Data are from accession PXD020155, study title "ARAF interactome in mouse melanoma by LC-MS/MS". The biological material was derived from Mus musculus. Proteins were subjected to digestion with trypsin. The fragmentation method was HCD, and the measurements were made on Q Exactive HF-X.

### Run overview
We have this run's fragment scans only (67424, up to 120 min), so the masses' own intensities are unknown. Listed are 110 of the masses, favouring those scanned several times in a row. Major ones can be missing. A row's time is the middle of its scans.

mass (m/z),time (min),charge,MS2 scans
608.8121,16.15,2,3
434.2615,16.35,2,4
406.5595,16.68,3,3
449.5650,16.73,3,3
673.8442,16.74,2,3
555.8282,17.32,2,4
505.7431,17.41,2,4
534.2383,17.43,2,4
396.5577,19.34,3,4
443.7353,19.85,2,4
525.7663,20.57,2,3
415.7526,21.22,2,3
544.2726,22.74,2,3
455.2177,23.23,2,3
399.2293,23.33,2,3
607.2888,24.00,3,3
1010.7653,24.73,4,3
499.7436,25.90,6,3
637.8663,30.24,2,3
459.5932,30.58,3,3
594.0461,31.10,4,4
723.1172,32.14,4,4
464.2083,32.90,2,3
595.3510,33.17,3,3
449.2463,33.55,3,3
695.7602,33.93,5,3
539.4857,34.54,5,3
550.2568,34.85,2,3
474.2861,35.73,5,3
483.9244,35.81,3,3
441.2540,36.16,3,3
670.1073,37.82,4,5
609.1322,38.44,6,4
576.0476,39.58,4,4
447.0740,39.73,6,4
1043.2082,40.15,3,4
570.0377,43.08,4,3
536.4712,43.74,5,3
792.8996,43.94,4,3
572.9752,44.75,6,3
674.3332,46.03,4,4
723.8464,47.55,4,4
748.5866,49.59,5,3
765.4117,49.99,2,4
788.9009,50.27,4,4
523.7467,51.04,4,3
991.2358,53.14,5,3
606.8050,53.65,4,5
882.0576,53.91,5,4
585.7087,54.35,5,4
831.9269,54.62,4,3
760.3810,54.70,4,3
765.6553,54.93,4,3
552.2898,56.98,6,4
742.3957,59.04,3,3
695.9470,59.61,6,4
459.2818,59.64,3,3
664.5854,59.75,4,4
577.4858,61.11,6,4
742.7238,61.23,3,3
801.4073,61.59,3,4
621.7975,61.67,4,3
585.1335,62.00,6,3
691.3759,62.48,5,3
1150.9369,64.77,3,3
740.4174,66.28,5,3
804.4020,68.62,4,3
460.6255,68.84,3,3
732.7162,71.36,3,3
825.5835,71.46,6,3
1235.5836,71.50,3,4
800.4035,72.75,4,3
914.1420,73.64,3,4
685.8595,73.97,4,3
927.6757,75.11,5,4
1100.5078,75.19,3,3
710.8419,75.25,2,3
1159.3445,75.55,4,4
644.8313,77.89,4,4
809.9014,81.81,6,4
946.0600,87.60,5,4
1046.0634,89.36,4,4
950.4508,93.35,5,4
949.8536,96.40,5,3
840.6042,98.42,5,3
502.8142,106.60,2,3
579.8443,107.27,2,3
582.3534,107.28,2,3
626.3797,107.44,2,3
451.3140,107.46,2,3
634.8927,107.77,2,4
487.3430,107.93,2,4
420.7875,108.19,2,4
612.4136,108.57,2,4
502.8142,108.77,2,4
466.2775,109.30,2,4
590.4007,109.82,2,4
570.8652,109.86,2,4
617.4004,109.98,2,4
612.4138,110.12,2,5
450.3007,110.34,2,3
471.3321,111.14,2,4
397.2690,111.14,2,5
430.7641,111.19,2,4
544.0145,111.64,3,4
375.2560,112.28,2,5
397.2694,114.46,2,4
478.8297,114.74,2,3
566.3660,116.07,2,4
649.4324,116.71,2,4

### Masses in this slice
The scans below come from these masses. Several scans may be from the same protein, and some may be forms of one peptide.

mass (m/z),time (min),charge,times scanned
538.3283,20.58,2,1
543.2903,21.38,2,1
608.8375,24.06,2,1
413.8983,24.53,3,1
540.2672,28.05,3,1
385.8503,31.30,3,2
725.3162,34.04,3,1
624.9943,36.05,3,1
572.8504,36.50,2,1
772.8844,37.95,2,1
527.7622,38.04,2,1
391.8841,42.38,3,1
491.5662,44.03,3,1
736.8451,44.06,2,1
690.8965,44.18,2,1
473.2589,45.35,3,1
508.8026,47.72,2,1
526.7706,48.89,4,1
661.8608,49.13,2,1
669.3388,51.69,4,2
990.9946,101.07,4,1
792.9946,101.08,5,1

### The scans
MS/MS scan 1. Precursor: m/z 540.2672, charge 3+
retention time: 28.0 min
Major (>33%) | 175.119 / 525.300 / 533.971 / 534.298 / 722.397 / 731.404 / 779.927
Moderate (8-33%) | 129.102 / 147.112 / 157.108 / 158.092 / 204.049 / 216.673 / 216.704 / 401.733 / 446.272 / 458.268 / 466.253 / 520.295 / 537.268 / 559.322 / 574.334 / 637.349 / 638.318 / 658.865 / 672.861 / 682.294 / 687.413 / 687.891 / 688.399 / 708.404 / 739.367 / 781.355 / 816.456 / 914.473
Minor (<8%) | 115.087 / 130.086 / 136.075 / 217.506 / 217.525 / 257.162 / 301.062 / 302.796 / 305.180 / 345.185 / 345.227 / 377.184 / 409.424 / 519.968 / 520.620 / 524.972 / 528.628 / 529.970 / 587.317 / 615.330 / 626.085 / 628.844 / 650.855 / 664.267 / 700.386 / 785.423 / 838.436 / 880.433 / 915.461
Marked peaks:
m/z 147.11: y1
m/z 305.18: y3
m/z 537.27: y5
m/z 638.32: y6
m/z 739.37: y7
m/z 838.44: y8
m/z 682.29: b7
m/z 781.36: b8
m/z 880.43: b9
m/z 129.10: y1-H2O
m/z 130.09: y1-NH3
m/z 664.27: b7-H2O
Possible peptides:
  SNNHASAVVTTTMASK - 90%
From: Ankyrin repeat domain-containing protein 17 (Ankrd17, Q99NH0)

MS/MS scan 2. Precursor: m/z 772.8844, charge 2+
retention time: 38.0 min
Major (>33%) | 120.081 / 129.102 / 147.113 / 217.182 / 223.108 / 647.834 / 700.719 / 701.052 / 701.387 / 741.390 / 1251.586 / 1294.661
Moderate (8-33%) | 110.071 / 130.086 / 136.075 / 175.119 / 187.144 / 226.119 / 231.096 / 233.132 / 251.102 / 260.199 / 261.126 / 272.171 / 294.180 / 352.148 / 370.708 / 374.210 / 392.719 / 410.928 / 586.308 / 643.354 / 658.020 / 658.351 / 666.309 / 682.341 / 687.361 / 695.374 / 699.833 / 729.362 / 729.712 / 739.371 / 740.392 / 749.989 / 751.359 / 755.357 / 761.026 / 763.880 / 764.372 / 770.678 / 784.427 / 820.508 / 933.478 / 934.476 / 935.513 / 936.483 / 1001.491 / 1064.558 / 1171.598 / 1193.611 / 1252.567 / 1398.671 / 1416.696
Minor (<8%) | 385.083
Marked peaks:
m/z 147.11: y1
m/z 294.18: y2
m/z 820.51: y6
m/z 935.51: y7
m/z 1064.56: y8
m/z 1193.61: y9
m/z 1294.66: y10
m/z 647.83: y10(2+)
m/z 729.36: y11(2+)
m/z 251.10: b2
m/z 352.15: b3
m/z 1251.59: b10
m/z 1398.67: b11
m/z 699.83: b11(2+)
m/z 129.10: y1-H2O
m/z 130.09: y1-NH3
m/z 223.11: a2
m/z 763.88: precursor-H2O(2+)
m/z 764.37: precursor-NH3(2+)
m/z 120.08: imm(F)
m/z 136.08: imm(Y)
Possible peptides:
  SYTEEDLREKFK - 99%
From: RNA-binding protein 45 (Rbm45, Q8BHN5)

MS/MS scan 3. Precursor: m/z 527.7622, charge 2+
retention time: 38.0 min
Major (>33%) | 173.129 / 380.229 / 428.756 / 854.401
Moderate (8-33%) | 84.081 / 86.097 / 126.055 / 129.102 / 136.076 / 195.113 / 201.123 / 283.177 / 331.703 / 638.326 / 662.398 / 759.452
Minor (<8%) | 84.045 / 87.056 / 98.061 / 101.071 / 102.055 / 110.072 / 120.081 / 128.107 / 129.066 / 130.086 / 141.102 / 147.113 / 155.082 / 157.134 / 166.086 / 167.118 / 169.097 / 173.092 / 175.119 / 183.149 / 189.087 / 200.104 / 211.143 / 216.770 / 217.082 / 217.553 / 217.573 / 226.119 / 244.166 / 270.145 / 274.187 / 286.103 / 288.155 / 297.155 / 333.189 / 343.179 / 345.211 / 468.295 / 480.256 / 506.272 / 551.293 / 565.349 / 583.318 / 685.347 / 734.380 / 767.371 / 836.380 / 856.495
Marked peaks:
m/z 175.12: y1
m/z 333.19: y3
m/z 480.26: y4
m/z 551.29: y5
m/z 638.33: y6
m/z 767.37: y7
m/z 854.40: y8
m/z 201.12: b2
m/z 288.16: b3
m/z 270.15: b3-H2O
m/z 173.13: a2
m/z 189.09: internal SE-CO
m/z 217.08: internal SE
m/z 84.05: imm(E-H2O)
m/z 86.10: imm(L/I)
m/z 102.06: imm(E)
m/z 120.08: imm(F)
Possible peptides:
  SISESAFSAR - 99%
From: Glypican-4 (Gpc4, P51655)
Likely interfering peptide: GAAPPPPPVPR, 2+, precursor 528.30. Ions: b2 129.07, b3 200.10, b4 297.16, y4 468.30, y5 565.35, y6 662.40, y7 759.45

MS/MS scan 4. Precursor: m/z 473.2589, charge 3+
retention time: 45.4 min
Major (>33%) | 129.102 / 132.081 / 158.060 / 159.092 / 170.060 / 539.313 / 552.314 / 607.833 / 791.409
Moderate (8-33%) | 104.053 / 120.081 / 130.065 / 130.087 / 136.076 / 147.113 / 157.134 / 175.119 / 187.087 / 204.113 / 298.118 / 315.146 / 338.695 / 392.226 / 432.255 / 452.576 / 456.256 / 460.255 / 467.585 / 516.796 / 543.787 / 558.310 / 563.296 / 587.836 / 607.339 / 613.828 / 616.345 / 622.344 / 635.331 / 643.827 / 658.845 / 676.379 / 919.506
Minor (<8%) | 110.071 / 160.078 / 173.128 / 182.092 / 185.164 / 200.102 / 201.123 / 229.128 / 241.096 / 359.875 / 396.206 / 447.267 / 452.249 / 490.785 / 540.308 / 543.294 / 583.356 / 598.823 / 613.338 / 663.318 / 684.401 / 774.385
Marked peaks:
m/z 147.11: y1
m/z 432.26: y3
m/z 563.30: y4
m/z 676.38: y5
m/z 338.70: y5(2+)
m/z 791.41: y6
m/z 396.21: y6(2+)
m/z 919.51: y7
m/z 460.26: y7(2+)
m/z 516.80: y8(2+)
m/z 552.31: y9(2+)
m/z 616.35: y10(2+)
m/z 315.15: b2
m/z 129.10: y1-H2O
m/z 130.09: y1-NH3
m/z 774.39: y6-NH3
m/z 607.34: y10-H2O(2+)
m/z 607.83: y10-NH3(2+)
m/z 298.12: b2-NH3
m/z 467.59: precursor-NH3(3+)
m/z 200.10: internal QA
m/z 104.05: imm(M)
m/z 159.09: imm(W)
Possible peptides:
  WQAIKDLMREK - 99%
From: Myelin expression factor 2 (Myef2, Q8C854)

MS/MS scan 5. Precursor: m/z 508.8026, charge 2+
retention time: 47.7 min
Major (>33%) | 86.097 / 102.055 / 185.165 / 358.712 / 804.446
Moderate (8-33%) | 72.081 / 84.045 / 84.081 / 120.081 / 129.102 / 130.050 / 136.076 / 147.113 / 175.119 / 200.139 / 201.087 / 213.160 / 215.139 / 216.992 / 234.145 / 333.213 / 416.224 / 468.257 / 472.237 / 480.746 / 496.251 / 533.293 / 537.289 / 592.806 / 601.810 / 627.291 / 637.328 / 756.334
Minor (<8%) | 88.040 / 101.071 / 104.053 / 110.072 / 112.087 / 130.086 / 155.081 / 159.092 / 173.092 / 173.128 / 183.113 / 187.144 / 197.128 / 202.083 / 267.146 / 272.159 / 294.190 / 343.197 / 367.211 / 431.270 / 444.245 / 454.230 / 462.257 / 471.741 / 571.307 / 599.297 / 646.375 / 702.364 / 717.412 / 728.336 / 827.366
Marked peaks:
m/z 147.11: y1
m/z 234.15: y2
m/z 333.21: y3
m/z 462.26: y4
m/z 533.29: y5
m/z 646.38: y6
m/z 717.41: y7
m/z 804.45: y8
m/z 213.16: b2
m/z 129.10: y1-H2O
m/z 130.09: y1-NH3
m/z 444.25: y4-H2O
m/z 185.17: a2
m/z 272.16: internal ISA
m/z 343.20: internal SALA
m/z 72.08: imm(V)
m/z 84.05: imm(E-H2O)
m/z 84.08: imm(K-NH3)
m/z 86.10: imm(L/I)
m/z 102.06: imm(E)
Possible peptides:
  VISALAEVSK - 99%
From: Isoform 3 of Kinesin-like protein KIF1B (Kif1b, Q60575-3) (or a close relative)

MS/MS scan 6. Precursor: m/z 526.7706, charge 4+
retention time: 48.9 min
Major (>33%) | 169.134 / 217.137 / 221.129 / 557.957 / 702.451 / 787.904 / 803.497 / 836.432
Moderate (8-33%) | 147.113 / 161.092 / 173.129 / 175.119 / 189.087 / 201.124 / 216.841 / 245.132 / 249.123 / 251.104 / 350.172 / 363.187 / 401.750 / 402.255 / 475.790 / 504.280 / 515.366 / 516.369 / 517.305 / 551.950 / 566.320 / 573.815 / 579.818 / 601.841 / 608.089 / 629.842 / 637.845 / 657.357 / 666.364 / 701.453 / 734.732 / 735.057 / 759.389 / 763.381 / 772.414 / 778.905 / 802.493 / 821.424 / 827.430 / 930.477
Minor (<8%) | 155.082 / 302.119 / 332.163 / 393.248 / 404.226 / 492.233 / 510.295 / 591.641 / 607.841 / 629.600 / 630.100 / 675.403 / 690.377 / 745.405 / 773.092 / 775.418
Marked peaks:
m/z 147.11: y1
m/z 363.19: y3
m/z 492.23: y4
m/z 566.32: y9(2+)
m/z 601.84: y10(2+)
m/z 666.36: y11(2+)
m/z 759.39: y13(2+)
m/z 787.90: y14(2+)
m/z 836.43: y15(2+)
m/z 557.96: y15(3+)
m/z 591.64: y16(3+)
m/z 930.48: y17(2+)
m/z 245.13: b2
m/z 332.16: b3
m/z 657.36: y11-H2O(2+)
m/z 778.91: y14-H2O(2+)
m/z 827.43: y15-H2O(2+)
m/z 217.14: a2
Possible peptides:
  IMSTPGGEEAIERLKESEK - 99%
From: Isoform 3 of Kinesin-like protein KIF1B (Kif1b, Q60575-3) (or a close relative)

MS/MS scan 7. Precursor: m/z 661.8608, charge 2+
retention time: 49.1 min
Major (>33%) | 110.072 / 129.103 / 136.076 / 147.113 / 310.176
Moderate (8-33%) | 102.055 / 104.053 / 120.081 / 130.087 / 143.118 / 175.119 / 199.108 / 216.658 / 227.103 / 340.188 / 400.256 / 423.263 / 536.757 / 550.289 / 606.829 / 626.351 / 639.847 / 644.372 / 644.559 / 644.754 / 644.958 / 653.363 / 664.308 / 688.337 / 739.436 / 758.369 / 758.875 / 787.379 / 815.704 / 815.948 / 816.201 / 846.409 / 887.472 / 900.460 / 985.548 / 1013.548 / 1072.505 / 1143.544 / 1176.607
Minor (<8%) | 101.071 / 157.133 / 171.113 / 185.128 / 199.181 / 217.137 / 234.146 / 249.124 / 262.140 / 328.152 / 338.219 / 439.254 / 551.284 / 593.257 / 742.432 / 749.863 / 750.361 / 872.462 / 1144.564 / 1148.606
Marked peaks:
m/z 147.11: y1
m/z 310.18: y2
m/z 423.26: y3
m/z 787.38: b6
m/z 900.46: b7
m/z 1013.55: b8
m/z 1176.61: b9
m/z 129.10: y1-H2O
m/z 130.09: y1-NH3
m/z 1148.61: y9-H2O
m/z 872.46: a7
m/z 985.55: a8
m/z 101.07: imm(Q)
m/z 102.06: imm(E)
m/z 104.05: imm(M)
m/z 136.08: imm(Y)
Possible peptides:
  RLQEMEILYK - 90%
From: Isoform 3 of Kinesin-like protein KIF1B (Kif1b, Q60575-3) (or a close relative)
Likely interfering peptide: GIKTPEIVAPESAHAAFDK, 3+, precursor 661.02. Ions: b2 171.11, y2 262.14, b4 400.26, y5 551.28, b6 626.35, b7 739.44, y8 846.41, y10 1072.51, y11 1143.54

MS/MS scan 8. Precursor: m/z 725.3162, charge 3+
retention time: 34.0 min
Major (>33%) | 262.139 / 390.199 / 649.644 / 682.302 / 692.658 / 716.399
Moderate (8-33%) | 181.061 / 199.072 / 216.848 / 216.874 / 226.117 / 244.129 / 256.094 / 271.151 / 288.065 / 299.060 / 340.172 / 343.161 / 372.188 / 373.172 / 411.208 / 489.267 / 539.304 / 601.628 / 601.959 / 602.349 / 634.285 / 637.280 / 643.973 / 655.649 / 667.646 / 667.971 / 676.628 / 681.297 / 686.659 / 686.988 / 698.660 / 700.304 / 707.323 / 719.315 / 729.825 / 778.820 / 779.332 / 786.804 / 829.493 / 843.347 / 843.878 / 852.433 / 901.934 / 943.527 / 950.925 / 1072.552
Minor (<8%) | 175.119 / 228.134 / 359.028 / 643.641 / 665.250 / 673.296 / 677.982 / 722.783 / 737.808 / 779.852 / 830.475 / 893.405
Marked peaks: none
Possible peptides: no peptide assigned

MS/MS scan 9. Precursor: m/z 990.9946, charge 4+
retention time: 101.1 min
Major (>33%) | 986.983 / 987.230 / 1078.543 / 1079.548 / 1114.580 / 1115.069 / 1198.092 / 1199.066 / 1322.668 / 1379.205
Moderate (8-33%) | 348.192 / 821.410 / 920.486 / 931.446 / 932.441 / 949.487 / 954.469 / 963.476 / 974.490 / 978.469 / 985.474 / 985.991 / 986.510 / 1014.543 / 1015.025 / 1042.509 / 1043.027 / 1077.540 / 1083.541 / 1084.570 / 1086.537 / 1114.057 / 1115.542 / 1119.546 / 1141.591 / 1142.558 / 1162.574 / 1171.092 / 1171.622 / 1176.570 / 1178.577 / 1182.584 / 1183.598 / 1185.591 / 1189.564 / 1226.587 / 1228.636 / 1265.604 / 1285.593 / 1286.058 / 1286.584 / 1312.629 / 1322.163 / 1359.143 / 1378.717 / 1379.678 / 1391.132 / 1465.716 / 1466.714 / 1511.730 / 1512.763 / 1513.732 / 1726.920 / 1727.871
Marked peaks: none
Possible peptides: unassigned

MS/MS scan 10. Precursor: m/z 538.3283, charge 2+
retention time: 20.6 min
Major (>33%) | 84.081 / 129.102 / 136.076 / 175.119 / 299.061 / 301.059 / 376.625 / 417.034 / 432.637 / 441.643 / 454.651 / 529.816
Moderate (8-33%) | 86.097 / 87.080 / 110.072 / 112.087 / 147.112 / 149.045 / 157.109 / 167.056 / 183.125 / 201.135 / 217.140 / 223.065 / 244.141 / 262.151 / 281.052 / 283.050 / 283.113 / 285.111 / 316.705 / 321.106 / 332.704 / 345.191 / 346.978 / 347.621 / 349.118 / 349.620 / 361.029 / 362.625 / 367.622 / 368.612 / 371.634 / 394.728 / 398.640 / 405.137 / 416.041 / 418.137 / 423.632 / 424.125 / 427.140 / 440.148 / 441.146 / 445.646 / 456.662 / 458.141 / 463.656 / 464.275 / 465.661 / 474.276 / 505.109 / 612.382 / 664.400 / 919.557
Marked peaks:
m/z 175.12: y1
m/z 612.38: y5
m/z 919.56: y8
m/z 464.28: b4
m/z 394.73: b7(2+)
m/z 157.11: y1-H2O
m/z 529.82: precursor-NH3(2+)
m/z 86.10: imm(L/I)
m/z 110.07: imm(H)
m/z 112.09: imm(R-NH3)
Possible peptides:
  RVAHPVQLR - 95%
From: Isoform 3 of Kinesin-like protein KIF1B (Kif1b, Q60575-3) (or a close relative)

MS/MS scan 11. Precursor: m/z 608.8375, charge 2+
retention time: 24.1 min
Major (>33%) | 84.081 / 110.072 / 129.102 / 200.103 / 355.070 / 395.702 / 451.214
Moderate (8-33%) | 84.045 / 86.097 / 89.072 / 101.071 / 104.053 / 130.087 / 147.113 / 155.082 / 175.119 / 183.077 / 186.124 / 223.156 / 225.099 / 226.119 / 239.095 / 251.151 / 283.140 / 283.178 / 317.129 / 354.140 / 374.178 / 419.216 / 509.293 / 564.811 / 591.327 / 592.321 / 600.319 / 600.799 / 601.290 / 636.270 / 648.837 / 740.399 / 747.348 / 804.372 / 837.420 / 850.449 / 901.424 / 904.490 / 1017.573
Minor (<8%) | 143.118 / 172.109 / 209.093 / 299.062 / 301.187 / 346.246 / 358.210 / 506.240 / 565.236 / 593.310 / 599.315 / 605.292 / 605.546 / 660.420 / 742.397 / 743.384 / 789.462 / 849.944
Marked peaks:
m/z 147.11: y1
m/z 346.25: y3
m/z 660.42: y5
m/z 789.46: y6
m/z 904.49: y7
m/z 1017.57: y8
m/z 509.29: y8(2+)
m/z 200.10: b2
m/z 129.10: y1-H2O
m/z 130.09: y1-NH3
m/z 564.81: y9-NH3(2+)
m/z 183.08: b2-NH3
m/z 172.11: a2
m/z 600.32: precursor-NH3(2+)
m/z 84.05: imm(E-H2O)
m/z 84.08: imm(K-NH3)
m/z 86.10: imm(L/I)
m/z 101.07: imm(Q)
Possible peptides:
  AQLDEWKAKK - 99%
From: RNA-binding protein 25 (Rbm25, B2RY56)
Likely interfering peptide: SHEPNAPGSAGIQTSEKPREGPGK, 4+, precursor 608.56. Ions: b2 225.10, y3 301.19, b3 354.14, y4 358.21, b5 565.24, b6 636.27

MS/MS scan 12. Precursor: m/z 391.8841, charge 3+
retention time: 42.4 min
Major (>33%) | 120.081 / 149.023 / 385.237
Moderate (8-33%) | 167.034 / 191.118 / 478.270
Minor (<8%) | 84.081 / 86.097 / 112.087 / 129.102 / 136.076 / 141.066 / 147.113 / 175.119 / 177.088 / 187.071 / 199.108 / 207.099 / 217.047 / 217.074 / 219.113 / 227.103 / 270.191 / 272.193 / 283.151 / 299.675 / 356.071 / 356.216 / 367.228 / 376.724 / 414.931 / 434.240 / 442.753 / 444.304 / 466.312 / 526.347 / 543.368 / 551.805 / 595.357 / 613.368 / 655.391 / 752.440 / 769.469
Marked peaks:
m/z 175.12: y1
m/z 444.30: y3
m/z 543.37: y4
m/z 272.19: y4(2+)
m/z 769.47: y6
m/z 385.24: y6(2+)
m/z 442.75: y7(2+)
m/z 478.27: y8(2+)
m/z 551.81: y9(2+)
m/z 219.11: b2
m/z 526.35: y4-NH3
m/z 655.39: y5-NH3
m/z 752.44: y6-NH3
m/z 376.72: y6-NH3(2+)
m/z 434.24: y7-NH3(2+)
m/z 191.12: a2
m/z 187.07: internal AD
m/z 199.11: internal PE-CO
m/z 227.10: internal PE
m/z 270.19: internal LR
m/z 595.36: internal PEVLR
m/z 86.10: imm(L/I)
m/z 112.09: imm(R-NH3)
m/z 120.08: imm(F)
Possible peptides:
  AFADPEVLRR - 99%
From: Ankyrin repeat domain-containing protein 17 (Ankrd17, Q99NH0)

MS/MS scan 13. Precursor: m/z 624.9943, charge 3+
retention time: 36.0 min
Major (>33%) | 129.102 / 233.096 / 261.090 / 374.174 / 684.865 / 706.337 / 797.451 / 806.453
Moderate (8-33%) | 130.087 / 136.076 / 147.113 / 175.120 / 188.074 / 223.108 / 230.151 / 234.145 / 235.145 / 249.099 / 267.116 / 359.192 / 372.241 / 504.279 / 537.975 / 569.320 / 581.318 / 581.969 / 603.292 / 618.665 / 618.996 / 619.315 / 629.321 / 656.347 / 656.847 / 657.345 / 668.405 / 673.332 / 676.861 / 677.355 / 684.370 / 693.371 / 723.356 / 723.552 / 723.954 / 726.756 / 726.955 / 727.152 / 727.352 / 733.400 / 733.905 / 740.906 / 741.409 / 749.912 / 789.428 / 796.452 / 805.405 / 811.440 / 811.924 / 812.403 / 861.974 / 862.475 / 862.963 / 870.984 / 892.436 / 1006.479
Marked peaks:
m/z 147.11: y1
m/z 234.15: y2
m/z 504.28: y5
m/z 619.32: y6
m/z 706.34: y7
m/z 805.41: y8
m/z 892.44: y9
m/z 1006.48: y10
m/z 603.29: y13(2+)
m/z 230.15: b2
m/z 359.19: b3
m/z 668.41: b6
m/z 796.45: b8
m/z 129.10: y1-H2O
m/z 130.09: y1-NH3
m/z 619.00: precursor-H2O(3+)
Possible peptides:
  TKEPLVAGANSVSDNGVSK - 99%
From: Isoform 3 of Kinesin-like protein KIF1B (Kif1b, Q60575-3)

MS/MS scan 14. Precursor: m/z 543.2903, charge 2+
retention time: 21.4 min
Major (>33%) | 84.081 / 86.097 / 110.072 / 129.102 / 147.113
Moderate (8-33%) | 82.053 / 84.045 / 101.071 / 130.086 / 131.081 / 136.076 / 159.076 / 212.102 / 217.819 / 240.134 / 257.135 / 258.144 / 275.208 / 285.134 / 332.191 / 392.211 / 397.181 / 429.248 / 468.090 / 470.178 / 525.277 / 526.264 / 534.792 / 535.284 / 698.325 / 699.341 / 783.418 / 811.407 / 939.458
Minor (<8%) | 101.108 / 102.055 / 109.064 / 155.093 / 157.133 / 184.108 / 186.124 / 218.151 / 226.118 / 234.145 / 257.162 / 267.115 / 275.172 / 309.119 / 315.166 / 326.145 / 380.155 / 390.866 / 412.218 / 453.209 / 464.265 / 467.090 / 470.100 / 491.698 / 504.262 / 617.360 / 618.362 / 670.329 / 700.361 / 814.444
Marked peaks:
m/z 147.11: y1
m/z 275.17: y2
m/z 698.33: b6
m/z 811.41: b7
m/z 939.46: b8
m/z 129.10: y1-H2O
m/z 130.09: y1-NH3
m/z 257.16: y2-H2O
m/z 258.14: y2-NH3
m/z 309.12: b2-H2O
m/z 670.33: a6
m/z 783.42: a7
m/z 84.05: imm(Q-NH3)
m/z 84.08: imm(K-NH3)
m/z 86.10: imm(L/I)
m/z 101.07: imm(Q)
m/z 101.11: imm(K)
m/z 136.08: imm(Y)
Possible peptides:
  YYRGSALQK - 60%
From: RNA-binding protein 25 (Rbm25, B2RY56), if the peptide is right

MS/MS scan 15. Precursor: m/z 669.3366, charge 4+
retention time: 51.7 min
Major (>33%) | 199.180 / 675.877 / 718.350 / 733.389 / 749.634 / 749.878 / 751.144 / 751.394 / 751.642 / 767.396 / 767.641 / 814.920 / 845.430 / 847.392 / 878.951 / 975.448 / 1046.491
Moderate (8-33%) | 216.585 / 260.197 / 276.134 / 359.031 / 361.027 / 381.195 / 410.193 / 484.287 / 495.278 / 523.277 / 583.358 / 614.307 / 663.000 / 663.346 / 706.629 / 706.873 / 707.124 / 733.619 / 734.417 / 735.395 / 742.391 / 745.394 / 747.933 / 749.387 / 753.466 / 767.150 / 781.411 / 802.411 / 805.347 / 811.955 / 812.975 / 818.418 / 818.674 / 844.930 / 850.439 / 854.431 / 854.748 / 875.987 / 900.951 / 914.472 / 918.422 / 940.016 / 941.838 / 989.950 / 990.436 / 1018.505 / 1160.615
Marked peaks:
m/z 260.20: y2
m/z 484.29: y4
m/z 583.36: y5
m/z 753.47: y7
m/z 675.88: y13(2+)
m/z 733.39: y14(2+)
m/z 814.92: y15(2+)
m/z 850.44: y16(2+)
m/z 878.95: y17(2+)
m/z 914.47: y18(2+)
m/z 718.35: b6
m/z 847.39: b7
m/z 918.42: b8
m/z 975.45: b9
m/z 1046.49: b10
m/z 989.95: b19(2+)
Possible peptides:
  IFRDGEEAGAYDGPRTADGIVSHLK - 99%
From: Protein disulfide-isomerase A3 (Pdia3, P27773)

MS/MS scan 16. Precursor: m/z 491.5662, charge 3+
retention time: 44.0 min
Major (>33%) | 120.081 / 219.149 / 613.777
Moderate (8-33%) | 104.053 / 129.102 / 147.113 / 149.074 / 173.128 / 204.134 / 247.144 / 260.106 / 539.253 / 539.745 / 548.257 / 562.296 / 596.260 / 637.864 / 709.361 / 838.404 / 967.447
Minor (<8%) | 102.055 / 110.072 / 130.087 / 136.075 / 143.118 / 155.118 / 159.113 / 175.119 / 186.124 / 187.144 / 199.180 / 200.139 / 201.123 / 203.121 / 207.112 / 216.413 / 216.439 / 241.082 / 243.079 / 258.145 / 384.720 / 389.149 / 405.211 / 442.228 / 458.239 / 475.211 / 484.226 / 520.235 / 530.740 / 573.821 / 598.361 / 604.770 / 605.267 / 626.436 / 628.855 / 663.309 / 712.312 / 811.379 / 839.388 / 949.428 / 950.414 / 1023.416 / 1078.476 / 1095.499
Marked peaks:
m/z 147.11: y1
m/z 204.13: y2
m/z 562.30: y5
m/z 709.36: y6
m/z 838.40: y7
m/z 967.45: y8
m/z 484.23: y8(2+)
m/z 1095.50: y9
m/z 548.26: y9(2+)
m/z 613.78: y10(2+)
m/z 663.31: y11(2+)
m/z 247.14: b2
m/z 129.10: y1-H2O
m/z 130.09: y1-NH3
m/z 186.12: y2-H2O
m/z 458.24: y4-NH3
m/z 949.43: y8-H2O
m/z 950.41: y8-NH3
m/z 1078.48: y9-NH3
m/z 539.25: y9-H2O(2+)
m/z 539.75: y9-NH3(2+)
m/z 604.77: y10-H2O(2+)
m/z 605.27: y10-NH3(2+)
m/z 219.15: a2
m/z 260.11: internal MQ
m/z 389.15: internal MQE
m/z 102.06: imm(E)
m/z 104.05: imm(M)
m/z 120.08: imm(F)
Possible peptides:
  FVMQEEFSRDGK - 99%
From: Protein disulfide-isomerase A3 (Pdia3, P27773)

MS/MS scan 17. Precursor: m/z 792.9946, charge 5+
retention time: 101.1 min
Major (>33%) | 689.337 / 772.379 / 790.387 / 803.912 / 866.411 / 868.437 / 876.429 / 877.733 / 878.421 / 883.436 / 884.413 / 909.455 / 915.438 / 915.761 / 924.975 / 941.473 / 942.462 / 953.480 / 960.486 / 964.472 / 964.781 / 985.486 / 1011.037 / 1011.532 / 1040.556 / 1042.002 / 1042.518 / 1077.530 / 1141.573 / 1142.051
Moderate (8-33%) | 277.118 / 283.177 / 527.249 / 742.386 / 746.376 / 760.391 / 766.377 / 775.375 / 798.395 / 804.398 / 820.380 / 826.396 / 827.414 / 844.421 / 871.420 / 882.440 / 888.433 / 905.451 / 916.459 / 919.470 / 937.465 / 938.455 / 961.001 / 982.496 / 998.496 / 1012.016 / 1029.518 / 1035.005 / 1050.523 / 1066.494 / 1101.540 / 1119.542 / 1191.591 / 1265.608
Marked peaks:
m/z 1029.52: y8
m/z 868.44: y14(2+)
m/z 985.49: y16(2+)
m/z 1042.00: y17(2+)
m/z 1077.53: y18(2+)
m/z 1141.57: y19(2+)
m/z 689.34: b7
m/z 790.39: b8
m/z 937.47: b9
m/z 1066.49: b10
m/z 1265.61: b12
m/z 1011.53: y8-H2O
m/z 772.38: b8-H2O
m/z 909.46: a9
Possible peptides:
  SRGMGTVTFEQAIEAVQAISM[+15.9949]FNGQFLFDRPMHVK with an M+2 precursor - 80%
  SRGMGTVTFEQAIEAVQAISMFNGQFLFDRPM[+15.9949]HVK with an M+2 precursor - 5%
From: Myelin expression factor 2 (Myef2, Q8C854)

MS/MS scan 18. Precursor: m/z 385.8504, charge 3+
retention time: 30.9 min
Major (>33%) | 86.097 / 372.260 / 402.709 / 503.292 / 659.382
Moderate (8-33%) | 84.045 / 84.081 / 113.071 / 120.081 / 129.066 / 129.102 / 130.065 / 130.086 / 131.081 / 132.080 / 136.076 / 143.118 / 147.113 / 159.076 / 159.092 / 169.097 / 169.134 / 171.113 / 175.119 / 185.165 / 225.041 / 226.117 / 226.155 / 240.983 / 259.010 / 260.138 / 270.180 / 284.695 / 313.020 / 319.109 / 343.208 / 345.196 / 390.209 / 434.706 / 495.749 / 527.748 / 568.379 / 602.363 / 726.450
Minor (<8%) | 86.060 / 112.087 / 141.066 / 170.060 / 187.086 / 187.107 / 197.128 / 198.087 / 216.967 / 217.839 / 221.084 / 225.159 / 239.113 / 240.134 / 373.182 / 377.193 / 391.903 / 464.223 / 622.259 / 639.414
Marked peaks: none
Possible peptides: not identified
Some peaks fit a peptide that may have been co-isolated: IGVITNR, 2+, precursor 386.74. Ions: b2 171.11, y1 175.12, b3 270.18, y3 390.21, y4 503.29, y5 602.36, y6 659.38

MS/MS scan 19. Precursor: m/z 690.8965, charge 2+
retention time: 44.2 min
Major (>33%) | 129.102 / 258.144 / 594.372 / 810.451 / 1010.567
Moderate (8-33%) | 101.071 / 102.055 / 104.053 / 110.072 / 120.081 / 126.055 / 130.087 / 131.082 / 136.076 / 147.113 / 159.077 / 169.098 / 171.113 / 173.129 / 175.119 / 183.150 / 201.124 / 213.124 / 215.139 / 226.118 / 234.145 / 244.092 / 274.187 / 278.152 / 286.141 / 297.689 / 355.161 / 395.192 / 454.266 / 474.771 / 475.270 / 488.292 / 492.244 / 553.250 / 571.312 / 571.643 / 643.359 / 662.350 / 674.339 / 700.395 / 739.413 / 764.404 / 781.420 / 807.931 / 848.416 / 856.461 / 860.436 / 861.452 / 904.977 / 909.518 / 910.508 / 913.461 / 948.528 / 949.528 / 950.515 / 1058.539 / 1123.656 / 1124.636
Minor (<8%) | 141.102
Marked peaks:
m/z 147.11: y1
m/z 234.15: y2
m/z 739.41: y6
m/z 810.45: y7
m/z 909.52: y8
m/z 1010.57: y9
m/z 1123.66: y10
m/z 159.08: b2
m/z 258.14: b3
m/z 129.10: y1-H2O
m/z 130.09: y1-NH3
m/z 454.27: b5-H2O
m/z 131.08: a2
m/z 136.08: imm(Y)
Possible peptides:
  TGVLTVASYRVSK - 99%
From: Prolyl 4-hydroxylase subunit alpha-2 (P4ha2, Q60716)

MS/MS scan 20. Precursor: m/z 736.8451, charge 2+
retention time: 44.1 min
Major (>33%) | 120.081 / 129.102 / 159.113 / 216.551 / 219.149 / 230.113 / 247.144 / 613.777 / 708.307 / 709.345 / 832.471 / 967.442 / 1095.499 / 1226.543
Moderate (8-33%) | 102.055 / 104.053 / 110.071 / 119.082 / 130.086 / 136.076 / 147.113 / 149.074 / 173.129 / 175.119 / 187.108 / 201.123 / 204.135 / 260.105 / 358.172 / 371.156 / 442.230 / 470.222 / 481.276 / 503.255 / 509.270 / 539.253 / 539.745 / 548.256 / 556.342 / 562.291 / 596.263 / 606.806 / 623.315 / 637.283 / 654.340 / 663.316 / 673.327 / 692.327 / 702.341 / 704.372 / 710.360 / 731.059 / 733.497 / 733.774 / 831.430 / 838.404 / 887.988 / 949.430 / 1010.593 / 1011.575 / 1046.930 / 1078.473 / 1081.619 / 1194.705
Same neutral mass as scan 16, in a different charge state and at about the same time. Recurring here: scan 16's y2, y5, y7, y8, y9, y9(2+), y10(2+) and y11(2+).
Marked peaks:
m/z 147.11: y1
m/z 204.14: y2
m/z 562.29: y5
m/z 838.40: y7
m/z 967.44: y8
m/z 1095.50: y9
m/z 548.26: y9(2+)
m/z 1226.54: y10
m/z 613.78: y10(2+)
m/z 663.32: y11(2+)
m/z 247.14: b2
m/z 129.10: y1-H2O
m/z 130.09: y1-NH3
m/z 187.11: y2-NH3
m/z 692.33: y6-NH3
m/z 949.43: y8-H2O
m/z 1078.47: y9-NH3
m/z 539.25: y9-H2O(2+)
m/z 539.75: y9-NH3(2+)
m/z 219.15: a2
m/z 260.11: internal MQ
m/z 102.06: imm(E)
m/z 104.05: imm(M)
m/z 120.08: imm(F)
Possible peptides:
  FVMQEEFSRDGK - 99%
From: Protein disulfide-isomerase A3 (Pdia3, P27773)

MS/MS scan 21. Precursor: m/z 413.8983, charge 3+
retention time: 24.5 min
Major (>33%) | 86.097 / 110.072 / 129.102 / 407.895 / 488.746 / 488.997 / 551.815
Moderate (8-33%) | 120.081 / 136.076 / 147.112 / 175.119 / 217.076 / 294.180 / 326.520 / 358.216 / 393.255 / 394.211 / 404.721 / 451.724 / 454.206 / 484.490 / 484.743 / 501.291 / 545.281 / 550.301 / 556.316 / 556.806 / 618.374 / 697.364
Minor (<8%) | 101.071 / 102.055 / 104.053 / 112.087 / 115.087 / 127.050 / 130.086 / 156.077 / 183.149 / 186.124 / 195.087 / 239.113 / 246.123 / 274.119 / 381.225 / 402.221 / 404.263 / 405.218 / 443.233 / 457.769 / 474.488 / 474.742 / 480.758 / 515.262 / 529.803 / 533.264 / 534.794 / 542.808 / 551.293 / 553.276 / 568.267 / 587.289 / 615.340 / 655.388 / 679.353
Marked peaks:
m/z 175.12: y1
m/z 393.26: y6(2+)
m/z 457.77: y7(2+)
m/z 501.29: y8(2+)
m/z 551.82: y9(2+)
m/z 239.11: b2
m/z 568.27: b5
m/z 443.23: y3-NH3
m/z 556.32: y4-NH3
m/z 655.39: y5-NH3
m/z 542.81: y9-H2O(2+)
m/z 407.90: precursor-H2O(3+)
m/z 86.10: imm(L/I)
m/z 102.06: imm(E)
m/z 110.07: imm(H)
m/z 112.09: imm(R-NH3)
Possible peptides:
  HTSELVLRER - 99%
From: RNA-binding protein 45 (Rbm45, Q8BHN5)

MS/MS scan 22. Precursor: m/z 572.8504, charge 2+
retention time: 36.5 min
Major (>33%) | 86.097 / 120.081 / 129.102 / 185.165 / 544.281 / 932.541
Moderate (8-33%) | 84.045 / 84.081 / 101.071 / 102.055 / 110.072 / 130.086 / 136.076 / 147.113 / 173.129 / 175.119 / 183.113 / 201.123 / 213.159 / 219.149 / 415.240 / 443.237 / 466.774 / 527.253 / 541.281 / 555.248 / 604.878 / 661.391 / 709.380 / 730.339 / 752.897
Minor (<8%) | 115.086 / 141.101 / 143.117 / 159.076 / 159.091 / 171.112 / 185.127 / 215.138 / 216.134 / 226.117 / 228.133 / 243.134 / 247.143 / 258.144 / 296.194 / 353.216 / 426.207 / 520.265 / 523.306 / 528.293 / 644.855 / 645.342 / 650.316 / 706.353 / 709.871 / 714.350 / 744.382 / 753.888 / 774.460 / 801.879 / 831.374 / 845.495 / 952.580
Compared with scan 5, the neutral mass is about 128.10 Da heavier. Recurring here: scan 5's b2 and y1. Shifted by that mass: that scan's y5 to 661.39 (y6 here), y6 to 774.46 (y7 here), y7 to 845.50 (y8 here), y8 to 932.54 (y9 here).
Marked peaks:
m/z 147.11: y1
m/z 661.39: y6
m/z 774.46: y7
m/z 845.50: y8
m/z 932.54: y9
m/z 466.77: y9(2+)
m/z 523.31: y10(2+)
m/z 213.16: b2
m/z 129.10: y1-H2O
m/z 130.09: y1-NH3
m/z 353.22: b4-H2O
m/z 185.17: a2
m/z 84.05: imm(E-H2O)
m/z 84.08: imm(K-NH3)
m/z 86.10: imm(L/I)
m/z 102.06: imm(E)
Possible peptides:
  VISALAEVSKK - 99%
From: Isoform 3 of Kinesin-like protein KIF1B (Kif1b, Q60575-3) (or a close relative)

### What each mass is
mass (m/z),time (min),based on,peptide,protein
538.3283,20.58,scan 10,RVAHPVQLR,Kif1b (or a close relative)
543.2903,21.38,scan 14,YYRGSALQK (uncertain),"Rbm25, if the peptide is right"
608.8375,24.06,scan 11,AQLDEWKAKK,Rbm25
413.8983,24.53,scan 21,HTSELVLRER,Rbm45
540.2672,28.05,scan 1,SNNHASAVVTTTMASK,Ankrd17
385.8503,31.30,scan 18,not assigned,-
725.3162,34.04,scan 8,not assigned,-
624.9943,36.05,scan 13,TKEPLVAGANSVSDNGVSK,Kif1b
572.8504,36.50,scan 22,VISALAEVSKK,Kif1b (or a close relative)
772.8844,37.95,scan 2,SYTEEDLREKFK,Rbm45
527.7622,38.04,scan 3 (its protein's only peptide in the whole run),SISESAFSAR,Gpc4 (rests on one peptide)
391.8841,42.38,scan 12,AFADPEVLRR,Ankrd17
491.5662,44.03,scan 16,FVMQEEFSRDGK,Pdia3
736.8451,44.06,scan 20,FVMQEEFSRDGK,Pdia3
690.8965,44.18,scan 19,TGVLTVASYRVSK,P4ha2
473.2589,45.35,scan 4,WQAIKDLMREK,Myef2
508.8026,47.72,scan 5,VISALAEVSK,Kif1b (or a close relative)
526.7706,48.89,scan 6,IMSTPGGEEAIERLKESEK,Kif1b (or a close relative)
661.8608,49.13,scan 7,RLQEMEILYK,Kif1b (or a close relative)
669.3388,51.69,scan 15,IFRDGEEAGAYDGPRTADGIVSHLK,Pdia3
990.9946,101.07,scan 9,not assigned,-
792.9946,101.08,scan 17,SRGMGTVTFEQAIEAVQAISM[+15.9949]FNGQFLFDRPMHVK with an M+2 precursor (site uncertain),Myef2

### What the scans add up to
- Scans 1 and 12: 2 peptides of Ankyrin repeat domain-containing protein 17 (Ankrd17, Q99NH0). These scans cover residues 190-199 and 1631-1646 of its 2603 residues.
- Scans 2 and 21: 2 peptides of RNA-binding protein 45 (Rbm45, Q8BHN5). These scans cover residues 35-44 and 130-141 of its 476 residues.
- Scans 4 and 17: 2 peptides of Myelin expression factor 2 (Myef2, Q8C854). These scans cover residues 104-114 and 263-297 of its 591 residues.
- Scans 5, 6, 7, 10, 13 and 22: 6 peptides of Isoform 3 of Kinesin-like protein KIF1B (Kif1b, Q60575-3). These scans cover residues 281-291, 418-436, 565-573, 635-644 and 874-892 of its 1150 residues. 5 of the peptides could also come from a close relative.
- Scans 15, 16 and 20: 2 peptides of Protein disulfide-isomerase A3 (Pdia3, P27773). These scans cover residues 105-129 and 336-347 of its 505 residues.